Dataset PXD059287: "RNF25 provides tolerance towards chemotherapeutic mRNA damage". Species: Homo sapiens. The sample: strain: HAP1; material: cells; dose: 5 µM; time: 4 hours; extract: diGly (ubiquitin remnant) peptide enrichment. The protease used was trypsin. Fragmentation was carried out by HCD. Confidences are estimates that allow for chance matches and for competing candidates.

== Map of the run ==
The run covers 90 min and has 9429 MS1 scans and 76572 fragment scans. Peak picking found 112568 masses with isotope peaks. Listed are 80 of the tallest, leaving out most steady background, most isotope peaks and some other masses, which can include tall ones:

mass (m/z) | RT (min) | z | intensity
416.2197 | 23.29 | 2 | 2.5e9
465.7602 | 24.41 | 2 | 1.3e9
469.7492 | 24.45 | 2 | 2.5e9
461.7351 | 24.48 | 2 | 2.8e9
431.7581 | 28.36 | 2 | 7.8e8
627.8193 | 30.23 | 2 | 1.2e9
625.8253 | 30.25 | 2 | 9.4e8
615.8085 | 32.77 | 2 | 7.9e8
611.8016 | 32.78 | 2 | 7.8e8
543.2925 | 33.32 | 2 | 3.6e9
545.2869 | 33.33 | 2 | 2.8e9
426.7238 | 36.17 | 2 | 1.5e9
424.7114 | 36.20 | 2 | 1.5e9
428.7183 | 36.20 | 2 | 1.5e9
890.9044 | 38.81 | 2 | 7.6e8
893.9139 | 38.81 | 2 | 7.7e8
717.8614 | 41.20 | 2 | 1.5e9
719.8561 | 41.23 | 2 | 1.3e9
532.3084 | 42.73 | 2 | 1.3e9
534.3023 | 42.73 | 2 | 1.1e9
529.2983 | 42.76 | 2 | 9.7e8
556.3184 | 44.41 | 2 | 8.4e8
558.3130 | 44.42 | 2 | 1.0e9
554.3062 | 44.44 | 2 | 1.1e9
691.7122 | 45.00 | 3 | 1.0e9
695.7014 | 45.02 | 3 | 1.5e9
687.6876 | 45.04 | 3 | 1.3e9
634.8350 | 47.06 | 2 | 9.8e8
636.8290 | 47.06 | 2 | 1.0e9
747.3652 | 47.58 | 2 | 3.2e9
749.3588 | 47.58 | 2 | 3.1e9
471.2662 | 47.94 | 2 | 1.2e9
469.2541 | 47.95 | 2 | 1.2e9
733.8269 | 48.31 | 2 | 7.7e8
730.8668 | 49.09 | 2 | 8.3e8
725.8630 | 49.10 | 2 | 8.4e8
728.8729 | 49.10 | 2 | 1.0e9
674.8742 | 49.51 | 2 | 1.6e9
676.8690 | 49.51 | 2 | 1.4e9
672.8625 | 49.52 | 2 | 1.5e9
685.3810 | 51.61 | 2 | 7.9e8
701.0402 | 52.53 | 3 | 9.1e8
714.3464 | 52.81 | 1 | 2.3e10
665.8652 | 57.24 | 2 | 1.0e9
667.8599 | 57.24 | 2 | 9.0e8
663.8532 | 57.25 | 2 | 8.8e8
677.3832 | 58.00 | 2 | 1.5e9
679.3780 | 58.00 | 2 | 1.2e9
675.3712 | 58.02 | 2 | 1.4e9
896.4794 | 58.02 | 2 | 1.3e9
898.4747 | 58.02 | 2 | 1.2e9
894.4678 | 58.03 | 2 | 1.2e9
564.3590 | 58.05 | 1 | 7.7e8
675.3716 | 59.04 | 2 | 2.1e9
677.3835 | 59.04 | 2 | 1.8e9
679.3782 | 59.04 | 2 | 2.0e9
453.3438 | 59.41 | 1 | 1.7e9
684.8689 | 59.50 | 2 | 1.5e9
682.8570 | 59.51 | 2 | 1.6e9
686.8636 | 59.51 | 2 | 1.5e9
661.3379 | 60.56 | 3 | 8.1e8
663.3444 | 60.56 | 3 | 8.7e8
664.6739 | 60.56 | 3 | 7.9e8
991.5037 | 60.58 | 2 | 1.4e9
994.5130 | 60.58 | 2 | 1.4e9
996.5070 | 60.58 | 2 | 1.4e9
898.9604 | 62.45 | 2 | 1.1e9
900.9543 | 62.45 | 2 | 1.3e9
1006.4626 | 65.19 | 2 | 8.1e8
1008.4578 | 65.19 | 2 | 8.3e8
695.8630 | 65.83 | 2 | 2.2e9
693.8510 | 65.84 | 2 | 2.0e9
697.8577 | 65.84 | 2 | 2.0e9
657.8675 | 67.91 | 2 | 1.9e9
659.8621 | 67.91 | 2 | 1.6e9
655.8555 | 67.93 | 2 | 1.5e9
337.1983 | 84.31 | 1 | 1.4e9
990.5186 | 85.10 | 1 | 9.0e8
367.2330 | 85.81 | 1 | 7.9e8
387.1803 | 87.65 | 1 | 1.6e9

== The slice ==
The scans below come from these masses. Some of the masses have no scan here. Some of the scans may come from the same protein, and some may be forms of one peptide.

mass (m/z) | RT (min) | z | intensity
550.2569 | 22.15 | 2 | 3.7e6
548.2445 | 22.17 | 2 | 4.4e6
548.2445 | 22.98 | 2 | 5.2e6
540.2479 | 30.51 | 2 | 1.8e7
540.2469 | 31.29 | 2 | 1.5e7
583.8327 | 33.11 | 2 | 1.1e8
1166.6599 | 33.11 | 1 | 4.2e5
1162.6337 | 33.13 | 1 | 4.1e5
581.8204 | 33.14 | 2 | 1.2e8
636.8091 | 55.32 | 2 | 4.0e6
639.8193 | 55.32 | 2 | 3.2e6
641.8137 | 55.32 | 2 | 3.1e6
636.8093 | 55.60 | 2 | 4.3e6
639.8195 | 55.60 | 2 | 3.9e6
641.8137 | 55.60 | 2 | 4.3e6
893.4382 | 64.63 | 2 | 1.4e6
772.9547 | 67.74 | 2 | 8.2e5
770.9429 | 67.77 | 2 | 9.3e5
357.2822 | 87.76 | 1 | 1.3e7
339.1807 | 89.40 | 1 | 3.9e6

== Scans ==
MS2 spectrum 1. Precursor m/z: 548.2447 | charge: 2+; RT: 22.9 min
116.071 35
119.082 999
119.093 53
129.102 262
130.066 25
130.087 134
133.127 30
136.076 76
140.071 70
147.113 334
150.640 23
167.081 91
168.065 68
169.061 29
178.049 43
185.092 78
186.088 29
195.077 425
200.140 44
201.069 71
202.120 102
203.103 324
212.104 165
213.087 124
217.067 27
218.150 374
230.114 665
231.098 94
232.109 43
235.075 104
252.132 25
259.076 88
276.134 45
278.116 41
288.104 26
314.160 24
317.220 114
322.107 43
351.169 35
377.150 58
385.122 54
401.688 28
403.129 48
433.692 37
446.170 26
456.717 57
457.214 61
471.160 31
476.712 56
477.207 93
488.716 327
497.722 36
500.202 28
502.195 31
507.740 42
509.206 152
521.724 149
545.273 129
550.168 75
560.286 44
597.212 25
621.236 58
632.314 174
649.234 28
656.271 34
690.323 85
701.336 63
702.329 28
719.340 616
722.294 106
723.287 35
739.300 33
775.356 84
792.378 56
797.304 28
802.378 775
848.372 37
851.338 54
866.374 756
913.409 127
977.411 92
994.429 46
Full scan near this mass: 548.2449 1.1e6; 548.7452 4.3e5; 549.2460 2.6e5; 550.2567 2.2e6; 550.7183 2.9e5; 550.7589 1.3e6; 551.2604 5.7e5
Fragment ions:
y1 +K 147.113
y2 +A 218.150
y3 +V 317.220
y4 +C[+125.0477] 545.273
y5 +S 632.314
y6 +S 719.340
y7 +M[+15.9949] 866.374
y7++ 433.692
y8 +Q 994.429
y8++ 497.722
b2 +TQ 230.114
b3 +M[+15.9949] 377.150
y1-H2O 129.102
y1-NH3 130.087
y2-H2O 200.140
y6-H2O 701.336
y6-H2O++ 351.169
y7-CH4SO 802.378
y7-H2O 848.372
y8-NH3 977.411
y8-H2O++ 488.716
b2-H2O 212.104
b2-NH3 213.087
b4-H2O 446.170
a2 202.120
internal M[+15.9949]S 235.075
internal M[+15.9949]SS 322.107
internal SSC[+125.0477]-H2O 385.122
internal SSC[+125.0477] 403.129
internal SSC[+125.0477]V 502.195
internal M[+15.9949]SSC[+125.0477] 550.168
Potential peptides:
#1 TQM[+15.9949]SSC[+125.0477]VAK: 90%

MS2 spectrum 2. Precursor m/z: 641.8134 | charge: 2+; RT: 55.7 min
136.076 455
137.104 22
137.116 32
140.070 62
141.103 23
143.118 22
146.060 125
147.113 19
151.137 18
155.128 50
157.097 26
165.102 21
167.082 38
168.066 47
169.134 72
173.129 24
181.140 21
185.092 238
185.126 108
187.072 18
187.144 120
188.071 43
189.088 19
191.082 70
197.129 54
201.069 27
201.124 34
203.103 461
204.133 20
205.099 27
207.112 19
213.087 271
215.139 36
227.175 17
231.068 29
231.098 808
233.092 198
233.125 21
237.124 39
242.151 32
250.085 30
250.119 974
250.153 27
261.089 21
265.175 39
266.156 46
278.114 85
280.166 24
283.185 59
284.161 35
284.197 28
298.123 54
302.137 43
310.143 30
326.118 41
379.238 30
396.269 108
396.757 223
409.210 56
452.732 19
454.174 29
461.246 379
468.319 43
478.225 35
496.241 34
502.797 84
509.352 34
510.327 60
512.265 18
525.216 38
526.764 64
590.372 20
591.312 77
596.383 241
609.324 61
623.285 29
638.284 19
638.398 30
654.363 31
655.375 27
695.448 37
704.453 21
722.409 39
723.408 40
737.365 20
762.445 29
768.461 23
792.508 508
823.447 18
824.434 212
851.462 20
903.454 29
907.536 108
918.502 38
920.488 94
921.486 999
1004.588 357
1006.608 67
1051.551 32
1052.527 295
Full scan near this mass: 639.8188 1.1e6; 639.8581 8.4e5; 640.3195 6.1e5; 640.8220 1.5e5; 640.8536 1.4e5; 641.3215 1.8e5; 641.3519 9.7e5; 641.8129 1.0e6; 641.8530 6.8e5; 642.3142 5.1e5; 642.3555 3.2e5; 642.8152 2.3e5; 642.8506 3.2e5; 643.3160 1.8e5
Fragment ions:
y1 +R[+10.0083] 185.126
y2 +V 284.197
y4 +AL 468.319
y5 +Q 596.383
y6 +C[+125.0477] 824.434
y7 +P 921.486
y7++ 461.246
y8 +M 1052.527
y8++ 526.764
b2 +TE 231.098
y7-NH3++ 452.732
b2-H2O 213.087
a2 203.103
internal PC[+125.0477]Q 454.174
internal PC[+125.0477]QA 525.216
internal PC[+125.0477]QALV 737.365
Potential peptides:
#1 TEMPC[+125.0477]QALVR[+10.0083]: 85%
#2 another sequence or form: 15%

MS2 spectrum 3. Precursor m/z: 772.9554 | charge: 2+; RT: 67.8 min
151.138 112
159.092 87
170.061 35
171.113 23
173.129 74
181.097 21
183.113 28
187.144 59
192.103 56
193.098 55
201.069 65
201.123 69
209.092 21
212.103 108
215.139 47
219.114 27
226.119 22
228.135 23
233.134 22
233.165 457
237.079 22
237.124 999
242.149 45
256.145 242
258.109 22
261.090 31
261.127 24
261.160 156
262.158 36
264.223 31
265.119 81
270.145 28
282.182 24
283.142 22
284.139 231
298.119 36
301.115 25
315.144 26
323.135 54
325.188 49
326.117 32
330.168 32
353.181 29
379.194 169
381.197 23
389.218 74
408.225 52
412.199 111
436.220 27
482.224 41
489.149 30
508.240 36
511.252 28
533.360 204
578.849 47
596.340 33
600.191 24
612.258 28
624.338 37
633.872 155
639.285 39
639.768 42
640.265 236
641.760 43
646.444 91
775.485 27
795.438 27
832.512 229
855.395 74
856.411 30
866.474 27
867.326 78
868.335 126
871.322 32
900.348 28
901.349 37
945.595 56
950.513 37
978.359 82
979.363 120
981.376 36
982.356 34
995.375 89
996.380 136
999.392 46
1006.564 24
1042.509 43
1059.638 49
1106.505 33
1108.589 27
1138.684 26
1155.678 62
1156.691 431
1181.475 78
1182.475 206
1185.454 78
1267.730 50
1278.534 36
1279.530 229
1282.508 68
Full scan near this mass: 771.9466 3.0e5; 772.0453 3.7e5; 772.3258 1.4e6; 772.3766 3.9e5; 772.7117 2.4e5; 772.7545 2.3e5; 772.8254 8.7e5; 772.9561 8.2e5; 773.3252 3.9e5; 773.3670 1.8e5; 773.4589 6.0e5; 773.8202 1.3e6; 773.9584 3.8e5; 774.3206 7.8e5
Fragment ions:
y1 +K[Label:2H(4)] 151.138
y2 +L 264.223
y5 +PTA 533.360
y6 +L 646.444
y7 +E 775.485
y8 +G 832.512
y9 +I 945.595
y10 +N 1059.638
y11 +P 1156.691
y11++ 578.849
b2 +FI 261.160
b3 +Q 389.218
y11-H2O 1138.684
y12-NH3 1267.730
y12-H2O++ 633.872
a2 233.165
internal PTA 270.145
internal PNI 325.188
internal PNIGE 511.252
internal PNIGEL 624.338
Potential peptides:
#1 FIQPNIGELPTALK[Label:2H(4)]: 99%

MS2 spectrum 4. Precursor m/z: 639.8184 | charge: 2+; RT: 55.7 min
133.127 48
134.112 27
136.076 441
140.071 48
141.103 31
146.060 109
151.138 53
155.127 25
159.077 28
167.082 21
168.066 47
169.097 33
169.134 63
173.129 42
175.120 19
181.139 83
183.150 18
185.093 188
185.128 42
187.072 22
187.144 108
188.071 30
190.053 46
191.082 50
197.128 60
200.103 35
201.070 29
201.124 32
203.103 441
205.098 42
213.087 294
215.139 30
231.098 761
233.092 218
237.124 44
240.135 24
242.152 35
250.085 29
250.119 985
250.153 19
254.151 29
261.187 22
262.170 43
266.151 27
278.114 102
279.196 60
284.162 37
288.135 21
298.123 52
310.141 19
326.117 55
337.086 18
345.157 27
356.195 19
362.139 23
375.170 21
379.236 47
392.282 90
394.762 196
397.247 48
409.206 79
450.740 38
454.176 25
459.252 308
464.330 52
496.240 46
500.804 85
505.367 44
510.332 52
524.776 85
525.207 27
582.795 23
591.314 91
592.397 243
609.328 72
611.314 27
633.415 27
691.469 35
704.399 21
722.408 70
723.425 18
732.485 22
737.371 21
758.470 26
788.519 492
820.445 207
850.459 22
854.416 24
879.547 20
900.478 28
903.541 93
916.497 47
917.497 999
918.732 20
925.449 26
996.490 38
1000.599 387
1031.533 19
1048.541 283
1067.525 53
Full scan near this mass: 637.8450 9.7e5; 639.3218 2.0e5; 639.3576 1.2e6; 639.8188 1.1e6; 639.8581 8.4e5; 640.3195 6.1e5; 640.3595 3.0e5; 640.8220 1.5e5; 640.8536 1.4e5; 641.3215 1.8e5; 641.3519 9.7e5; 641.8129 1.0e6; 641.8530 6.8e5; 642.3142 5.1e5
Compared with scan 2, this peptide measures about 3.99 Da lighter. Shared peaks include that scan's b2. Shifted by that mass, divided by the ion's charge: that scan's y1 to 181.139, y4 to 464.330, y6 to 820.445, y7 to 917.497, y7++ to 459.252.
Fragment ions:
y1 +R[+6.0201] 181.139
y4 +ALV 464.330
y6 +C[+125.0477]Q 820.445
y7 +P 917.497
y7++ 459.252
y8 +M 1048.541
y8++ 524.776
b2 +TE 231.098
b3 +M 362.139
y7-NH3 900.478
y7-NH3++ 450.740
b2-H2O 213.087
a2 203.103
internal PC[+125.0477]Q 454.176
internal PC[+125.0477]QALV 737.371
Potential peptides:
#1 TEMPC[+125.0477]QALVR[+6.0201]: 80%
#2 another sequence or form: 20%

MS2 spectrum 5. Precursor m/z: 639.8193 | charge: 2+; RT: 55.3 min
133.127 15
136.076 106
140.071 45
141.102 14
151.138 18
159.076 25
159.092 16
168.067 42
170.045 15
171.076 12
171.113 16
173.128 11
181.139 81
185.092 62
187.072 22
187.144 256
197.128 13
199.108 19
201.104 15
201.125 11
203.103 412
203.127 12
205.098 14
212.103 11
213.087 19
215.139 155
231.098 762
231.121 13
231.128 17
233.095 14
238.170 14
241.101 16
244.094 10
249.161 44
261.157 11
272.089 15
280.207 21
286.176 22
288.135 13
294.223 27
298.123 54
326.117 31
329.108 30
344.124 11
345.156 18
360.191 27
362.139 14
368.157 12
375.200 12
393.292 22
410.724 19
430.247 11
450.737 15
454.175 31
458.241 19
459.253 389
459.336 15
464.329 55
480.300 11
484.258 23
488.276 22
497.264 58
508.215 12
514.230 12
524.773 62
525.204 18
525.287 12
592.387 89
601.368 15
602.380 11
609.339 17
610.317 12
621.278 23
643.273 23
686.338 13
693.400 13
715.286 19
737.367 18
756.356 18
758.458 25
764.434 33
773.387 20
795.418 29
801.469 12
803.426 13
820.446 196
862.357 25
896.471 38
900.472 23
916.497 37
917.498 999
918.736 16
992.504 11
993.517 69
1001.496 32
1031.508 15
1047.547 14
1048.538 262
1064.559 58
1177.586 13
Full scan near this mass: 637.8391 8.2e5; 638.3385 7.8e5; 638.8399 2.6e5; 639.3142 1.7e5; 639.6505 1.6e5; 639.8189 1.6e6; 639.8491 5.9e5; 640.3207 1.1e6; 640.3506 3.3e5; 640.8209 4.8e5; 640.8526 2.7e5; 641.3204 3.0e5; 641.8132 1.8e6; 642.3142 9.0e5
Relative to scan 2, this peptide measures about 3.99 Da lighter. Shared peaks include that scan's b2. Moved by the same mass: that scan's y1 to 181.139, y2 to 280.207, y4 to 464.329, y5 to 592.387, y6 to 820.446.
Fragment ions:
y1 +R[+6.0201] 181.139
y2 +V 280.207
y3 +L 393.292
y4 +A 464.329
y5 +Q 592.387
y6 +C[+125.0477] 820.446
y6++ 410.724
y7 +P 917.498
y7++ 459.253
y8 +M 1048.538
y8++ 524.773
y9 +E 1177.586
b2 +TE 231.098
b3 +M 362.139
y6-NH3 803.426
y7-NH3 900.472
y7-NH3++ 450.737
y8-NH3 1031.508
b2-H2O 213.087
b3-H2O 344.124
a2 203.103
internal PC[+125.0477]-CO 298.123
internal PC[+125.0477] 326.117
internal PC[+125.0477]Q 454.175
internal PC[+125.0477]QALV 737.367
Potential peptides:
#1 TEMPC[+125.0477]QALVR[+6.0201]: 90%

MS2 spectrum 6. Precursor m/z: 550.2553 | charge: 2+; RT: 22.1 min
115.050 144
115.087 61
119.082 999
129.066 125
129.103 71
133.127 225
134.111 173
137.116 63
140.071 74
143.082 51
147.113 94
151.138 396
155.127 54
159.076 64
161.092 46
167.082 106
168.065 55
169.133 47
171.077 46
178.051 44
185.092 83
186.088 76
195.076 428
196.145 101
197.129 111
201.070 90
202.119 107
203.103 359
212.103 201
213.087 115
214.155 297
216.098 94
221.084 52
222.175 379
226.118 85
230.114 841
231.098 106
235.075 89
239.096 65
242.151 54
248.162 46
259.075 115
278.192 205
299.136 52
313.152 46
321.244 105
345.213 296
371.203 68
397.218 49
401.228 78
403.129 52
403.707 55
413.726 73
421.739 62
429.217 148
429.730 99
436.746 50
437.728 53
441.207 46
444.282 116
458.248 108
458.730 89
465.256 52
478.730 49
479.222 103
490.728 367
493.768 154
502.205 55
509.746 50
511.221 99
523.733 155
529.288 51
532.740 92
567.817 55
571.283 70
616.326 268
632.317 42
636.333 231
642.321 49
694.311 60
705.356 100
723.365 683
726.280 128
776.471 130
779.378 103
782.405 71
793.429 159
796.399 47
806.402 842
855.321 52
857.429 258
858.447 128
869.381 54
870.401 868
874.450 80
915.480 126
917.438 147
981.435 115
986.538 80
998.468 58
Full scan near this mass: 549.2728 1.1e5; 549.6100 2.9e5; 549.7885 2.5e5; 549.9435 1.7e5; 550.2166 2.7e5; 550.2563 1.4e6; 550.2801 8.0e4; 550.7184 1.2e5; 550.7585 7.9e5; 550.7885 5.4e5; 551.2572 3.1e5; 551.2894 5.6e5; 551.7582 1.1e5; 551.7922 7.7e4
Against scan 1, the neutral mass is about 4.02 Da heavier. The peaks in common include that scan's b2. Moved by the same mass: that scan's y1 to 151.138, y2 to 222.175, y3 to 321.244, y5 to 636.333, y6 to 723.365.
Fragment ions:
y1 +K[+4.0251] 151.138
y2 +A 222.175
y3 +V 321.244
y5 +SC[+125.0477] 636.333
y6 +S 723.365
y7 +M[+15.9949] 870.401
y8 +Q 998.468
b2 +TQ 230.114
y1-H2O 133.127
y1-NH3 134.111
y6-H2O 705.356
y7-CH4SO 806.402
y8-NH3 981.435
y8-H2O++ 490.728
b2-H2O 212.103
b2-NH3 213.087
b3-CH4SO 313.152
a2 202.119
internal SSC[+125.0477] 403.129
Potential peptides:
#1 TQM[+15.9949]SSC[+125.0477]VAK[+4.0251]: 90%

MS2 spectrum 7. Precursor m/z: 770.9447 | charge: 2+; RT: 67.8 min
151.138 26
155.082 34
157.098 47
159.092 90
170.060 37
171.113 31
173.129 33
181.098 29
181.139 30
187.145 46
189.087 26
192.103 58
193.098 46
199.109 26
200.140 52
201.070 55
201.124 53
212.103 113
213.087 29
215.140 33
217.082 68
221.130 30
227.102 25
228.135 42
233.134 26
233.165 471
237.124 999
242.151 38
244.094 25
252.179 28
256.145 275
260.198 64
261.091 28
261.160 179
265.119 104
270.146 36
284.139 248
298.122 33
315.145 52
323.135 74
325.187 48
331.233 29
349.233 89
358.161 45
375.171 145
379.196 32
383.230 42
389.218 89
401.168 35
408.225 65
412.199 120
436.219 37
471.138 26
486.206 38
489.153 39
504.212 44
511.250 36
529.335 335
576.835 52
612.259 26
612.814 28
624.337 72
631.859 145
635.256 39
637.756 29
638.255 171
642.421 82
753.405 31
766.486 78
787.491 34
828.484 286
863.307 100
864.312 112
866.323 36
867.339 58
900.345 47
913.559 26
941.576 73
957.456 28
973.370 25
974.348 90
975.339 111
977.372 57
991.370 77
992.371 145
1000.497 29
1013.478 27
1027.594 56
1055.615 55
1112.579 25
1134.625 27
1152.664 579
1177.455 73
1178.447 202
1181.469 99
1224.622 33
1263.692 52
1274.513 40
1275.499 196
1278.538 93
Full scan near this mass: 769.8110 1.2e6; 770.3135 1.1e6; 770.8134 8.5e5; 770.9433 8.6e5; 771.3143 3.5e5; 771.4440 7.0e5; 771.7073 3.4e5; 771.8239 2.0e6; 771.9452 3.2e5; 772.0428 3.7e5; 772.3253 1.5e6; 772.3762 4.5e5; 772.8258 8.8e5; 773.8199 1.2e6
Against scan 3, the neutral mass is about 4.02 Da lighter. Recurring here: that scan's b2 and b3. Moved by the same mass: scan 3's y2 to 260.198, y5 to 529.335, y6 to 642.421, y8 to 828.484, y9 to 941.576.
Fragment ions:
y2 +LK 260.198
y3 +A 331.233
y5 +PT 529.335
y6 +L 642.421
y8 +GE 828.484
y9 +I 941.576
y10 +N 1055.615
y11 +P 1152.664
y11++ 576.835
b2 +FI 261.160
b3 +Q 389.218
y12-H2O++ 631.859
b7-NH3 753.405
b12-H2O 1263.692
a2 233.165
internal PTA 270.146
internal PNI 325.187
internal LPTA 383.230
internal PNIGE 511.250
internal PNIGEL 624.337
Potential peptides:
#1 FIQPNIGELPTALK: 99%

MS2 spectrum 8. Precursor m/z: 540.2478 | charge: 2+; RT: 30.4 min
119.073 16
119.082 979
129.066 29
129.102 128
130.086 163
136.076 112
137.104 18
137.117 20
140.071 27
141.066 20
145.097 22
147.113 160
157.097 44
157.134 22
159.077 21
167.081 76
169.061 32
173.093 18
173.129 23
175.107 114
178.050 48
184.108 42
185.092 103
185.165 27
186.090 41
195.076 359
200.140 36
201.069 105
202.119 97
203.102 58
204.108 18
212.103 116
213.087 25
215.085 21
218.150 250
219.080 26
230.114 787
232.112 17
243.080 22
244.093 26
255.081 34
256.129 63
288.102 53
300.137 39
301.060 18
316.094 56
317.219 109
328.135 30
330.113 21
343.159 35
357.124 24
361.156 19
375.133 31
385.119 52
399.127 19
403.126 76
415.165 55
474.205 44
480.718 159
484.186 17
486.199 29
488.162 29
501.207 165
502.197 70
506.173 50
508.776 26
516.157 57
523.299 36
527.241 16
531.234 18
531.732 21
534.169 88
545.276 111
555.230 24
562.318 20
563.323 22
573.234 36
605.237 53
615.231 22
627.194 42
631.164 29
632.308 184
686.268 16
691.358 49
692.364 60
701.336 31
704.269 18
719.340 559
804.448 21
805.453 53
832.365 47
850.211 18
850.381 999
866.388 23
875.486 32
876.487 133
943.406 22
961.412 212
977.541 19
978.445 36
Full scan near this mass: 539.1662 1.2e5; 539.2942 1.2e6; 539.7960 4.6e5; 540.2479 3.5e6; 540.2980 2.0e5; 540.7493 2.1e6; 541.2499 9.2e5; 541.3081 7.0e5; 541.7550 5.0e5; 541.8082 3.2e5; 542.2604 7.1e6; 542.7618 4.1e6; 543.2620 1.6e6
Compared with scan 1, this peptide measures about 15.99 Da lighter. Shared peaks include scan 1's b2, y1, y2, y3, y4, y5 and y6. Moved by the same mass: scan 1's b3 to 361.156, y7 to 850.381, y8 to 978.445.
Fragment ions:
y1 +K 147.113
y2 +A 218.150
y3 +V 317.219
y4 +C[+125.0477] 545.276
y5 +S 632.308
y6 +S 719.340
y7 +M 850.381
y8 +Q 978.445
b2 +TQ 230.114
b3 +M 361.156
y1-H2O 129.102
y1-NH3 130.086
y2-H2O 200.140
y6-H2O 701.336
y7-H2O 832.365
y8-NH3 961.412
y8-H2O++ 480.718
b2-H2O 212.103
b2-NH3 213.087
a2 202.119
p-NH3++ 531.732
internal MS-H2O 201.069
internal MS 219.080
internal SC[+125.0477]-CO 288.102
internal C[+125.0477]V-CO 300.137
internal SC[+125.0477] 316.094
internal C[+125.0477]V 328.135
internal SSC[+125.0477]-H2O 385.119
internal SSC[+125.0477] 403.126
internal SC[+125.0477]V 415.165
internal SC[+125.0477]VA 486.199
internal SSC[+125.0477]V 502.197
internal MSSC[+125.0477] 534.169
Potential peptides:
#1 TQMSSC[+125.0477]VAK: 90%
Apparently also in the isolation window: TTALENTSIK (2+, m/z 539.29): b2 203.102, y5 562.318, y6 691.358, y7 804.448, y8 875.486

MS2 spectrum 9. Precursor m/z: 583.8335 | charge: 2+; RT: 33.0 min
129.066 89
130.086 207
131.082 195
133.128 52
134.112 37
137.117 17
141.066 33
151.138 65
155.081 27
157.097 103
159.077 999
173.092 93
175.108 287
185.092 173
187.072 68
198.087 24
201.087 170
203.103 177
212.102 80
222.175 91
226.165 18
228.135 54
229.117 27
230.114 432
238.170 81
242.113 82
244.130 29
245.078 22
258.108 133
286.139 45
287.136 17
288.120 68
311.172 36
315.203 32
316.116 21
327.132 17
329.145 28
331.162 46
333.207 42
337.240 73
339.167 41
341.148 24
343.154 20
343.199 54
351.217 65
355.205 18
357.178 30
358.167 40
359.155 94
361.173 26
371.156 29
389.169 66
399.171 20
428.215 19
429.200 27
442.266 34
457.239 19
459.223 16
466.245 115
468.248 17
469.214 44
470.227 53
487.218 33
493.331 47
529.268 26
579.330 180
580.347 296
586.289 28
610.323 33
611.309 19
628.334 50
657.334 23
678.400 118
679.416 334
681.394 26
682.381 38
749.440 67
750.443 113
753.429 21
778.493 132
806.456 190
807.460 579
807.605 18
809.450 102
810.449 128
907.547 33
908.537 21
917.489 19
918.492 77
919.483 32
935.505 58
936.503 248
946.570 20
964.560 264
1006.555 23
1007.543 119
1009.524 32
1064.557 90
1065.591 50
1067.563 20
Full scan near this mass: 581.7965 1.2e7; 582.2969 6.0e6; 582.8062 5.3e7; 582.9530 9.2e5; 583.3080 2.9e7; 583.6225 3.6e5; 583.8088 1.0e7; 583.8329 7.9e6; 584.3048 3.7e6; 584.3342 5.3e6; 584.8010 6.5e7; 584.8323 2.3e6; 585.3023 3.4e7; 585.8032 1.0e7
Fragment ions:
y1 +K[Label:2H(4)] 151.138
y2 +S 238.170
y3 +V 337.240
y5 +GV 493.331
y7 +VS 679.416
y8 +V 778.493
y9 +E 907.547
y10 +G 964.560
y11 +T 1065.591
b2 +TT 203.103
b4 +GE 389.169
y1-H2O 133.128
y1-NH3 134.112
b2-H2O 185.092
b3-H2O 242.113
b4-H2O 371.156
b5-H2O 470.227
a2 175.108
a4 361.173
internal VSG 244.130
internal GEV 286.139
internal TGE 288.120
internal VVSG 343.199
Potential peptides:
#1 TTGEVVSGVVSK[Label:2H(4)]: 99%

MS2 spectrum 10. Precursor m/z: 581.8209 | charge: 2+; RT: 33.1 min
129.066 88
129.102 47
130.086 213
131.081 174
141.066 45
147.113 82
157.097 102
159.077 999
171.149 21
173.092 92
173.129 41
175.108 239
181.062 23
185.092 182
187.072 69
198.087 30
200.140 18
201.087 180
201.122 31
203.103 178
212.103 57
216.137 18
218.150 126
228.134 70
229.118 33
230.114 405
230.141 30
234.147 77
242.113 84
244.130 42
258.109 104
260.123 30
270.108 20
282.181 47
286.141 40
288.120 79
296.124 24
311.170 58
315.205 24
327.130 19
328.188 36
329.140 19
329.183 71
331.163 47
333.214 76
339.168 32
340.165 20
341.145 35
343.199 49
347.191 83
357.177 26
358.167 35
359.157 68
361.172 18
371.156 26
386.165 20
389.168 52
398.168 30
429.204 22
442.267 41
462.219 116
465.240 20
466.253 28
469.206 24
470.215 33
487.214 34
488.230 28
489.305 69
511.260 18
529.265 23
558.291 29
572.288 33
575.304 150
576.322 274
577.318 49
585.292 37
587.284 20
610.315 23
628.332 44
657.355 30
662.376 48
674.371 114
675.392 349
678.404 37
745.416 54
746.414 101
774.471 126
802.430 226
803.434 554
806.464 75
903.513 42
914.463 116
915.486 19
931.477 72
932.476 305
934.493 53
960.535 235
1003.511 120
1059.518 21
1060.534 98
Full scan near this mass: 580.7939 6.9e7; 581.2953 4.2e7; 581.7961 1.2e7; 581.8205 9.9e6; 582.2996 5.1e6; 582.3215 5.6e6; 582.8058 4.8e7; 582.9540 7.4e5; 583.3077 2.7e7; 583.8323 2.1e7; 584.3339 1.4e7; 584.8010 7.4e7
Against scan 9, this peptide measures about 4.03 Da lighter. Shared peaks include that scan's b2 and b4. Moved by the same mass: that scan's y1 to 147.113, y2 to 234.147, y3 to 333.214, y5 to 489.305, y7 to 675.392.
Fragment ions:
y1 +K 147.113
y2 +S 234.147
y3 +V 333.214
y5 +GV 489.305
y7 +VS 675.392
y8 +V 774.471
y9 +E 903.513
y10 +G 960.535
b2 +TT 203.103
b3 +G 260.123
b4 +E 389.168
b5 +V 488.230
y1-H2O 129.102
y1-NH3 130.086
y2-H2O 216.137
y3-H2O 315.205
b2-H2O 185.092
b3-H2O 242.113
b4-H2O 371.156
b5-H2O 470.215
a2 175.108
a4 361.172
internal VSG 244.130
internal TGE-H2O 270.108
internal GEV 286.141
internal TGE 288.120
internal EVV 328.188
internal VVSG 343.199
Potential peptides:
#1 TTGEVVSGVVSK: 99%
Apparently also in the isolation window: TGAEGAVLDEAK (2+, m/z 580.79): b2 159.077, y2 218.150, b3 230.114, y3 347.191, b4 359.157, y4 462.219, b6 487.214, y5 575.304, y6 674.371, y8 802.430, y9 931.477

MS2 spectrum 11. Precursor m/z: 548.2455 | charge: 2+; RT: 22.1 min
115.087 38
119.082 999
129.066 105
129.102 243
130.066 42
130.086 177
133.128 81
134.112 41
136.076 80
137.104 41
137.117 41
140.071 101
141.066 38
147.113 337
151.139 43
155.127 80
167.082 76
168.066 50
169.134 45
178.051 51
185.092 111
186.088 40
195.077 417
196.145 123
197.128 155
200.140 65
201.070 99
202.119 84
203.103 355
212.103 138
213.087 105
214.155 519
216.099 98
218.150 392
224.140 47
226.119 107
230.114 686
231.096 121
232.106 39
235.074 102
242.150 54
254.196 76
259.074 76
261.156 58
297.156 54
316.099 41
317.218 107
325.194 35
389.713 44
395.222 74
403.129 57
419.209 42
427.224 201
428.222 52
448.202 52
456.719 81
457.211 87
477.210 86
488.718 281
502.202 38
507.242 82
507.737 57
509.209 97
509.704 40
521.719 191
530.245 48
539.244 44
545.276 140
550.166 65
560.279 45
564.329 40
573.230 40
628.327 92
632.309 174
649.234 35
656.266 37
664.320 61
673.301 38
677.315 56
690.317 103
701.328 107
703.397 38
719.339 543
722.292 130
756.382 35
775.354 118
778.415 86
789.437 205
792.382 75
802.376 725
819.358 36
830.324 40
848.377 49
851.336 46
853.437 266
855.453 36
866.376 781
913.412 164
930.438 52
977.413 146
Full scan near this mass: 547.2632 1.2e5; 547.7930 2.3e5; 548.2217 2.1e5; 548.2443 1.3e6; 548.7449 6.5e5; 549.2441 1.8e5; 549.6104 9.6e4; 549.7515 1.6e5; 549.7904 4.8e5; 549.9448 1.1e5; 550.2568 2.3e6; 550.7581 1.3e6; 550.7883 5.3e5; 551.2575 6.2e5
The same precursor as scan 1. Shared peaks include that scan's b2, y1, y2, y3, y4, y5, y6 and y7.
Fragment ions:
y1 +K 147.113
y2 +A 218.150
y3 +V 317.218
y4 +C[+125.0477] 545.276
y5 +S 632.309
y6 +S 719.339
y7 +M[+15.9949] 866.376
b2 +TQ 230.114
y1-H2O 129.102
y1-NH3 130.086
y2-H2O 200.140
y6-H2O 701.328
y7-CH4SO 802.376
y8-CH4SO 930.438
y8-NH3 977.413
y8-H2O++ 488.718
b2-H2O 212.103
b2-NH3 213.087
a2 202.119
p-H2O++ 539.244
internal SSC[+125.0477] 403.129
internal M[+15.9949]SSC[+125.0477] 550.166
Potential peptides:
#1 TQM[+15.9949]SSC[+125.0477]VAK: 90%

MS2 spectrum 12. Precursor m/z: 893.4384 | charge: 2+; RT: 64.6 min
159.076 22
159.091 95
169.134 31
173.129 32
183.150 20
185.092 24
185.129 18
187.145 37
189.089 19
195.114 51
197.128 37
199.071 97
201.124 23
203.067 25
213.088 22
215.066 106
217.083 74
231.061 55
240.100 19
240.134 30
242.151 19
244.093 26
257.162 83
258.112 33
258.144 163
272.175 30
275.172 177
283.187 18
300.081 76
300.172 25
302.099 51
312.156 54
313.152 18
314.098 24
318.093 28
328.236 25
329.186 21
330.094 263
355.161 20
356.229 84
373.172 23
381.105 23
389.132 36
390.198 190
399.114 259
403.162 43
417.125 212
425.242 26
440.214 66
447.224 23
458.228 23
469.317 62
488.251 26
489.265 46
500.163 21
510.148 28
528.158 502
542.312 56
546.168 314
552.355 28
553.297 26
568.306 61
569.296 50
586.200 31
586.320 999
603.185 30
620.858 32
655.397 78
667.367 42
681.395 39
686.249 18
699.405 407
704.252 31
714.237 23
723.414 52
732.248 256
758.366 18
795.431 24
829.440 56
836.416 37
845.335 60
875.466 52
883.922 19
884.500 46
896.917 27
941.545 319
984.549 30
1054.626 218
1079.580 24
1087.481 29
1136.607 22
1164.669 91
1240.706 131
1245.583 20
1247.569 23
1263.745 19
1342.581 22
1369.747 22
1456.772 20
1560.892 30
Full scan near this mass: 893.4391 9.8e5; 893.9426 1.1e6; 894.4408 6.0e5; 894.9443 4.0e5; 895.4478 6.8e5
Fragment ions:
y2 +QK 275.172
y3 +D 390.198
y4 +V 489.265
y5 +P 586.320
y6 +L 699.405
y7 +K[GG] 941.545
y8 +L 1054.626
y9 +W 1240.706
y9++ 620.858
y10 +E 1369.747
y11 +S 1456.772
b2 +[Acetyl]-GD 215.066
b3 +D 330.094
b4 +S 417.125
b5 +E 546.168
b6 +W 732.248
b7 +L 845.335
y2-H2O 257.162
y2-NH3 258.144
y3-NH3 373.172
y5-H2O 568.306
y5-NH3 569.296
y6-H2O 681.395
b4-H2O 399.114
b5-H2O 528.158
b6-H2O 714.237
a3 302.099
a4 389.132
a6 704.252
internal PV-CO 169.134
internal SE-CO 189.089
internal PV 197.128
internal SE-H2O 199.071
internal DS 203.067
internal SE 217.083
internal DD 231.061
internal DQ 244.093
internal WL-CO 272.175
internal DDS-H2O 300.081
internal WL 300.172
internal PVD 312.156
internal DDS 318.093
internal LK[GG]-CO 328.236
internal LK[GG] 356.229
internal SEW 403.162
internal LPVD 425.242
internal PVDQ 440.214
internal LK[GG]L 469.317
internal WLK[GG] 542.312
internal K[GG]LPV 552.355
internal WLK[GG]L 655.397
imm W 159.091
Potential peptides:
#1 [Acetyl]-GDDSEWLK[GG]LPVDQK: 99%

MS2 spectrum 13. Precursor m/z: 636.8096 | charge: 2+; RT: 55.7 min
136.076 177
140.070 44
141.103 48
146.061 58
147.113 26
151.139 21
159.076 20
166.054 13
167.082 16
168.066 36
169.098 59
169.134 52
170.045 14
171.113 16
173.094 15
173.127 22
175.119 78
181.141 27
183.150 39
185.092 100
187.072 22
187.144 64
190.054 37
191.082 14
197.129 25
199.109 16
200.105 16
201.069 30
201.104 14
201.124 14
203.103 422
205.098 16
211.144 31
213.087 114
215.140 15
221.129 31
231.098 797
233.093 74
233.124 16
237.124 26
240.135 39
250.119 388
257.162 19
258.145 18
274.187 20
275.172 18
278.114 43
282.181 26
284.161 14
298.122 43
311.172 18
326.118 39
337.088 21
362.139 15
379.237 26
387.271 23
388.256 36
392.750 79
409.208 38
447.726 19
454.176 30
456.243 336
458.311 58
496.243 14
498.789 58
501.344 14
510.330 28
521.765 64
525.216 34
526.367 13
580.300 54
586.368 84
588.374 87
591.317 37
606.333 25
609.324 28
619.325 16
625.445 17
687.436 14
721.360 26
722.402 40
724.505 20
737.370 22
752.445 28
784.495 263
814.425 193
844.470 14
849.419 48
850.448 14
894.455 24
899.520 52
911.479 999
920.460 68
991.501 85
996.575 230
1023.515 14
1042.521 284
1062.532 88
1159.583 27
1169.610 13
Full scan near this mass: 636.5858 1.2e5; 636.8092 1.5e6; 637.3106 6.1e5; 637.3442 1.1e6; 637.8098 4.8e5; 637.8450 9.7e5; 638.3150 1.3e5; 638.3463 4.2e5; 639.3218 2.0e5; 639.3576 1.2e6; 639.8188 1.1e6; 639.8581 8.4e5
Relative to scan 5, this peptide measures about 6.02 Da lighter. The peaks in common include scan 5's b2 and b3. Moved by the same mass: that scan's y1 to 175.119, y2 to 274.187, y3 to 387.271, y4 to 458.311, y5 to 586.368.
Fragment ions:
y1 +R 175.119
y2 +V 274.187
y3 +L 387.271
y4 +A 458.311
y5 +Q 586.368
y6 +C[+125.0477] 814.425
y7 +P 911.479
y7++ 456.243
y8 +M 1042.521
y8++ 521.765
b2 +TE 231.098
b3 +M 362.139
y2-NH3 257.162
y7-NH3 894.455
y7-NH3++ 447.726
b2-H2O 213.087
a2 203.103
internal QA 200.105
internal PC[+125.0477]-CO 298.122
internal PC[+125.0477] 326.118
internal PC[+125.0477]Q 454.176
internal PC[+125.0477]QA 525.216
internal PC[+125.0477]QALV 737.370
Potential peptides:
#1 TEMPC[+125.0477]QALVR: 90%

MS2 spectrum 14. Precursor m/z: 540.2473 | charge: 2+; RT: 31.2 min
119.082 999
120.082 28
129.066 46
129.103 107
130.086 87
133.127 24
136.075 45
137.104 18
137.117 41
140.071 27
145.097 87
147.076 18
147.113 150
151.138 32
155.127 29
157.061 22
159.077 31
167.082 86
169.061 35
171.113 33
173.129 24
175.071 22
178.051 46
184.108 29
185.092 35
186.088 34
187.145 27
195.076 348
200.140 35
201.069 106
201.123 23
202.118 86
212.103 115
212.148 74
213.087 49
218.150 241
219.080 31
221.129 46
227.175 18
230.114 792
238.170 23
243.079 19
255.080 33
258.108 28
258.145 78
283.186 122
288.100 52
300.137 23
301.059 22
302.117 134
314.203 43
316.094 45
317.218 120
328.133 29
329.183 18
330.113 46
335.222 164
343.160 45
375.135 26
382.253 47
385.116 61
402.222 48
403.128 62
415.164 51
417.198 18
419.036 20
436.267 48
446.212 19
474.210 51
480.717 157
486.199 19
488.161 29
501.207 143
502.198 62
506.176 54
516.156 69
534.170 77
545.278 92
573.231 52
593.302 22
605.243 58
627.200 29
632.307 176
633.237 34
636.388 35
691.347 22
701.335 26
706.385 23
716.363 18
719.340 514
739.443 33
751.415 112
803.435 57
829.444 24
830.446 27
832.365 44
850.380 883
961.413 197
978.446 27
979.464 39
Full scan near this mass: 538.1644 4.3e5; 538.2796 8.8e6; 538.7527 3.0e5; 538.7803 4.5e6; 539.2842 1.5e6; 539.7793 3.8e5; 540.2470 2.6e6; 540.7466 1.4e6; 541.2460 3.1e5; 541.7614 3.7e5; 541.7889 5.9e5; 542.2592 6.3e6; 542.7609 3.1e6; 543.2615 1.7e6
The same precursor as scan 8. Shared peaks include that scan's y1, y2, y3, y4, y5, y6, y7 and y8.
Fragment ions:
y1 +K 147.113
y2 +A 218.150
y3 +V 317.218
y4 +C[+125.0477] 545.278
y5 +S 632.307
y6 +S 719.340
y7 +M 850.380
y8 +Q 978.446
b2 +TQ 230.114
y1-H2O 129.103
y1-NH3 130.086
y2-H2O 200.140
y2-NH3 201.123
y6-H2O 701.335
y7-H2O 832.365
y8-NH3 961.413
y8-H2O++ 480.717
b2-H2O 212.103
b2-NH3 213.087
a2 202.118
internal SS-CO 147.076
internal SS-H2O 157.061
internal VA 171.113
internal SS 175.071
internal MS-H2O 201.069
internal MS 219.080
internal SC[+125.0477]-CO 288.100
internal C[+125.0477]V-CO 300.137
internal SC[+125.0477] 316.094
internal C[+125.0477]V 328.133
internal SSC[+125.0477]-H2O 385.116
internal SSC[+125.0477] 403.128
internal SC[+125.0477]V 415.164
internal SC[+125.0477]VA 486.199
internal SSC[+125.0477]V 502.198
internal MSSC[+125.0477] 534.170
Potential peptides:
#1 TQMSSC[+125.0477]VAK: 90%

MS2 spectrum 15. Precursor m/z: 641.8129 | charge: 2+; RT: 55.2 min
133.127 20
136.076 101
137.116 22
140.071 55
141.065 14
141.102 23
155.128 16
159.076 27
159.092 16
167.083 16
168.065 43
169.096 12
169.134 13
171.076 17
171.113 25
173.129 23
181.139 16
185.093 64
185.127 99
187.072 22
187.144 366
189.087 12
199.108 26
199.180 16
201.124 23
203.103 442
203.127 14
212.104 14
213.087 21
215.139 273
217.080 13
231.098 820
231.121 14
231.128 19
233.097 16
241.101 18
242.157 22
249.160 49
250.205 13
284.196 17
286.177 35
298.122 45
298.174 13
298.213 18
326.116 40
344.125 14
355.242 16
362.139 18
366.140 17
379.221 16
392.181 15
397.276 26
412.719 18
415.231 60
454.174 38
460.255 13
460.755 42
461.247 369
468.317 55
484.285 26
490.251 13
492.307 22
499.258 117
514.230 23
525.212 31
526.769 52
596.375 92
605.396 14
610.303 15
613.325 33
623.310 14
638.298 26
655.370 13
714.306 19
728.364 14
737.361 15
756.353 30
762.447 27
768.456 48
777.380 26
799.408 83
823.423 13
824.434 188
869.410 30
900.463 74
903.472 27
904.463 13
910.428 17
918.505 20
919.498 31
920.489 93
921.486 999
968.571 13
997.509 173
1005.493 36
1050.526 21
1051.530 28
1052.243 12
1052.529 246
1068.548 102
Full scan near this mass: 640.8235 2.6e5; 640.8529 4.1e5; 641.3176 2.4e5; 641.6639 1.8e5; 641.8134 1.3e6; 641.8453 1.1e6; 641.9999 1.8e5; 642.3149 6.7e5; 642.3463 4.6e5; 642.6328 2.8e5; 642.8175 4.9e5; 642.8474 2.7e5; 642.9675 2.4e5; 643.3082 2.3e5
The same precursor as scan 2 and at about the same time. Shared peaks include that scan's y2, y4, y5, y6, y7, y7++, y8 and y8++.
Fragment ions:
y1 +R[+10.0083] 185.127
y2 +V 284.196
y3 +L 397.276
y4 +A 468.317
y5 +Q 596.375
y6 +C[+125.0477] 824.434
y6++ 412.719
y7 +P 921.486
y7++ 461.247
y8 +M 1052.529
y8++ 526.769
b2 +TE 231.098
b3 +M 362.139
y7-NH3 904.463
b2-H2O 213.087
b3-H2O 344.125
a2 203.103
internal PC[+125.0477]-CO 298.122
internal PC[+125.0477] 326.116
internal PC[+125.0477]Q 454.174
internal PC[+125.0477]QA 525.212
internal PC[+125.0477]QAL 638.298
Potential peptides:
#1 TEMPC[+125.0477]QALVR[+10.0083]: 90%

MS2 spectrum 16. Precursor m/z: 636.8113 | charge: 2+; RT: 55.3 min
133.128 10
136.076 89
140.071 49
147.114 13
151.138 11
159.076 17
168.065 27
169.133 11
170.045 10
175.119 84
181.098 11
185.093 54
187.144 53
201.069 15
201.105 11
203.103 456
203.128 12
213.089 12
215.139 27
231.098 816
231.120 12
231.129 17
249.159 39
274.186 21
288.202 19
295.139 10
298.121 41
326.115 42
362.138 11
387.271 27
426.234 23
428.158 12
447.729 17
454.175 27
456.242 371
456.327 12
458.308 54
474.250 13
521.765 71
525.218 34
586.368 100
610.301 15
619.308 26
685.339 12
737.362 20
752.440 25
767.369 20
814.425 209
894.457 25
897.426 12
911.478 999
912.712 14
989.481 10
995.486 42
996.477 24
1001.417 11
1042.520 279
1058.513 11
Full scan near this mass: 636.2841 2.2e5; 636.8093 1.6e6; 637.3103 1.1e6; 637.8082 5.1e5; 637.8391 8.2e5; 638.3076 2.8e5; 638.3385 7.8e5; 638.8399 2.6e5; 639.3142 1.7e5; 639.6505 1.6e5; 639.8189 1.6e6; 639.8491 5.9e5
Same precursor as scan 13 and at about the same time. The peaks in common include scan 13's y3, y4, y5, y6, y7, y7++, y8 and y8++.
Fragment ions:
y1 +R 175.119
y2 +V 274.186
y3 +L 387.271
y4 +A 458.308
y5 +Q 586.368
y6 +C[+125.0477] 814.425
y7 +P 911.478
y7++ 456.242
y8 +M 1042.520
y8++ 521.765
b2 +TE 231.098
b3 +M 362.138
y7-NH3 894.457
y7-NH3++ 447.729
b2-H2O 213.089
a2 203.103
internal PC[+125.0477]-CO 298.121
internal PC[+125.0477] 326.115
internal C[+125.0477]QA 428.158
internal PC[+125.0477]Q 454.175
internal PC[+125.0477]QALV 737.362
Potential peptides:
#1 TEMPC[+125.0477]QALVR: 90%

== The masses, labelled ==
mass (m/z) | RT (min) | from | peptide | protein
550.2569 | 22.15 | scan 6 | TQM[+15.9949]SSC[+125.0477]VAK[+4.0251] | CKAP5
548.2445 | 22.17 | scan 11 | TQM[+15.9949]SSC[+125.0477]VAK | CKAP5
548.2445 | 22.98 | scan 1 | TQM[+15.9949]SSC[+125.0477]VAK | CKAP5
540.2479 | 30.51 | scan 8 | TQMSSC[+125.0477]VAK | CKAP5
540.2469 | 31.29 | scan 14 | TQMSSC[+125.0477]VAK | CKAP5
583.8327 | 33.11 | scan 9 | TTGEVVSGVVSK[Label:2H(4)] | CKAP5
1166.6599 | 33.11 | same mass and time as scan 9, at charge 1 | TTGEVVSGVVSK[Label:2H(4)] | CKAP5
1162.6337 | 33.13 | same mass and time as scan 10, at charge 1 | TTGEVVSGVVSK | CKAP5
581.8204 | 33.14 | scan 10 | TTGEVVSGVVSK | CKAP5
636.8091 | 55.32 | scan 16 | TEMPC[+125.0477]QALVR | CKAP5
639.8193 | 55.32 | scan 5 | TEMPC[+125.0477]QALVR[+6.0201] | CKAP5
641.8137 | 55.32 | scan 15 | TEMPC[+125.0477]QALVR[+10.0083] | CKAP5
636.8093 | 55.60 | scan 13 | TEMPC[+125.0477]QALVR | CKAP5
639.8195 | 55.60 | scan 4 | TEMPC[+125.0477]QALVR[+6.0201] (uncertain) | CKAP5, if the peptide is right
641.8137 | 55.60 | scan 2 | TEMPC[+125.0477]QALVR[+10.0083] | CKAP5
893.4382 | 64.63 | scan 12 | [Acetyl]-GDDSEWLK[GG]LPVDQK | CKAP5
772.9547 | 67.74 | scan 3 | FIQPNIGELPTALK[Label:2H(4)] | CKAP5
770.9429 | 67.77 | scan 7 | FIQPNIGELPTALK | CKAP5
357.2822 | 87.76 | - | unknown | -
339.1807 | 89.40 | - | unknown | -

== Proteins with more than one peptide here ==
- Scans 1, 2, 3, 5, 6, 7, 8, 9, 10, 11, 12, 13, 14, 15 and 16: 5 peptides of Cytoskeleton-associated protein 5 (CKAP5, Q14008). These scans cover residues 2-15, 85-96, 633-642, 893-906 and 1198-1206 of its 2032 residues. Scan 4 may belong here too.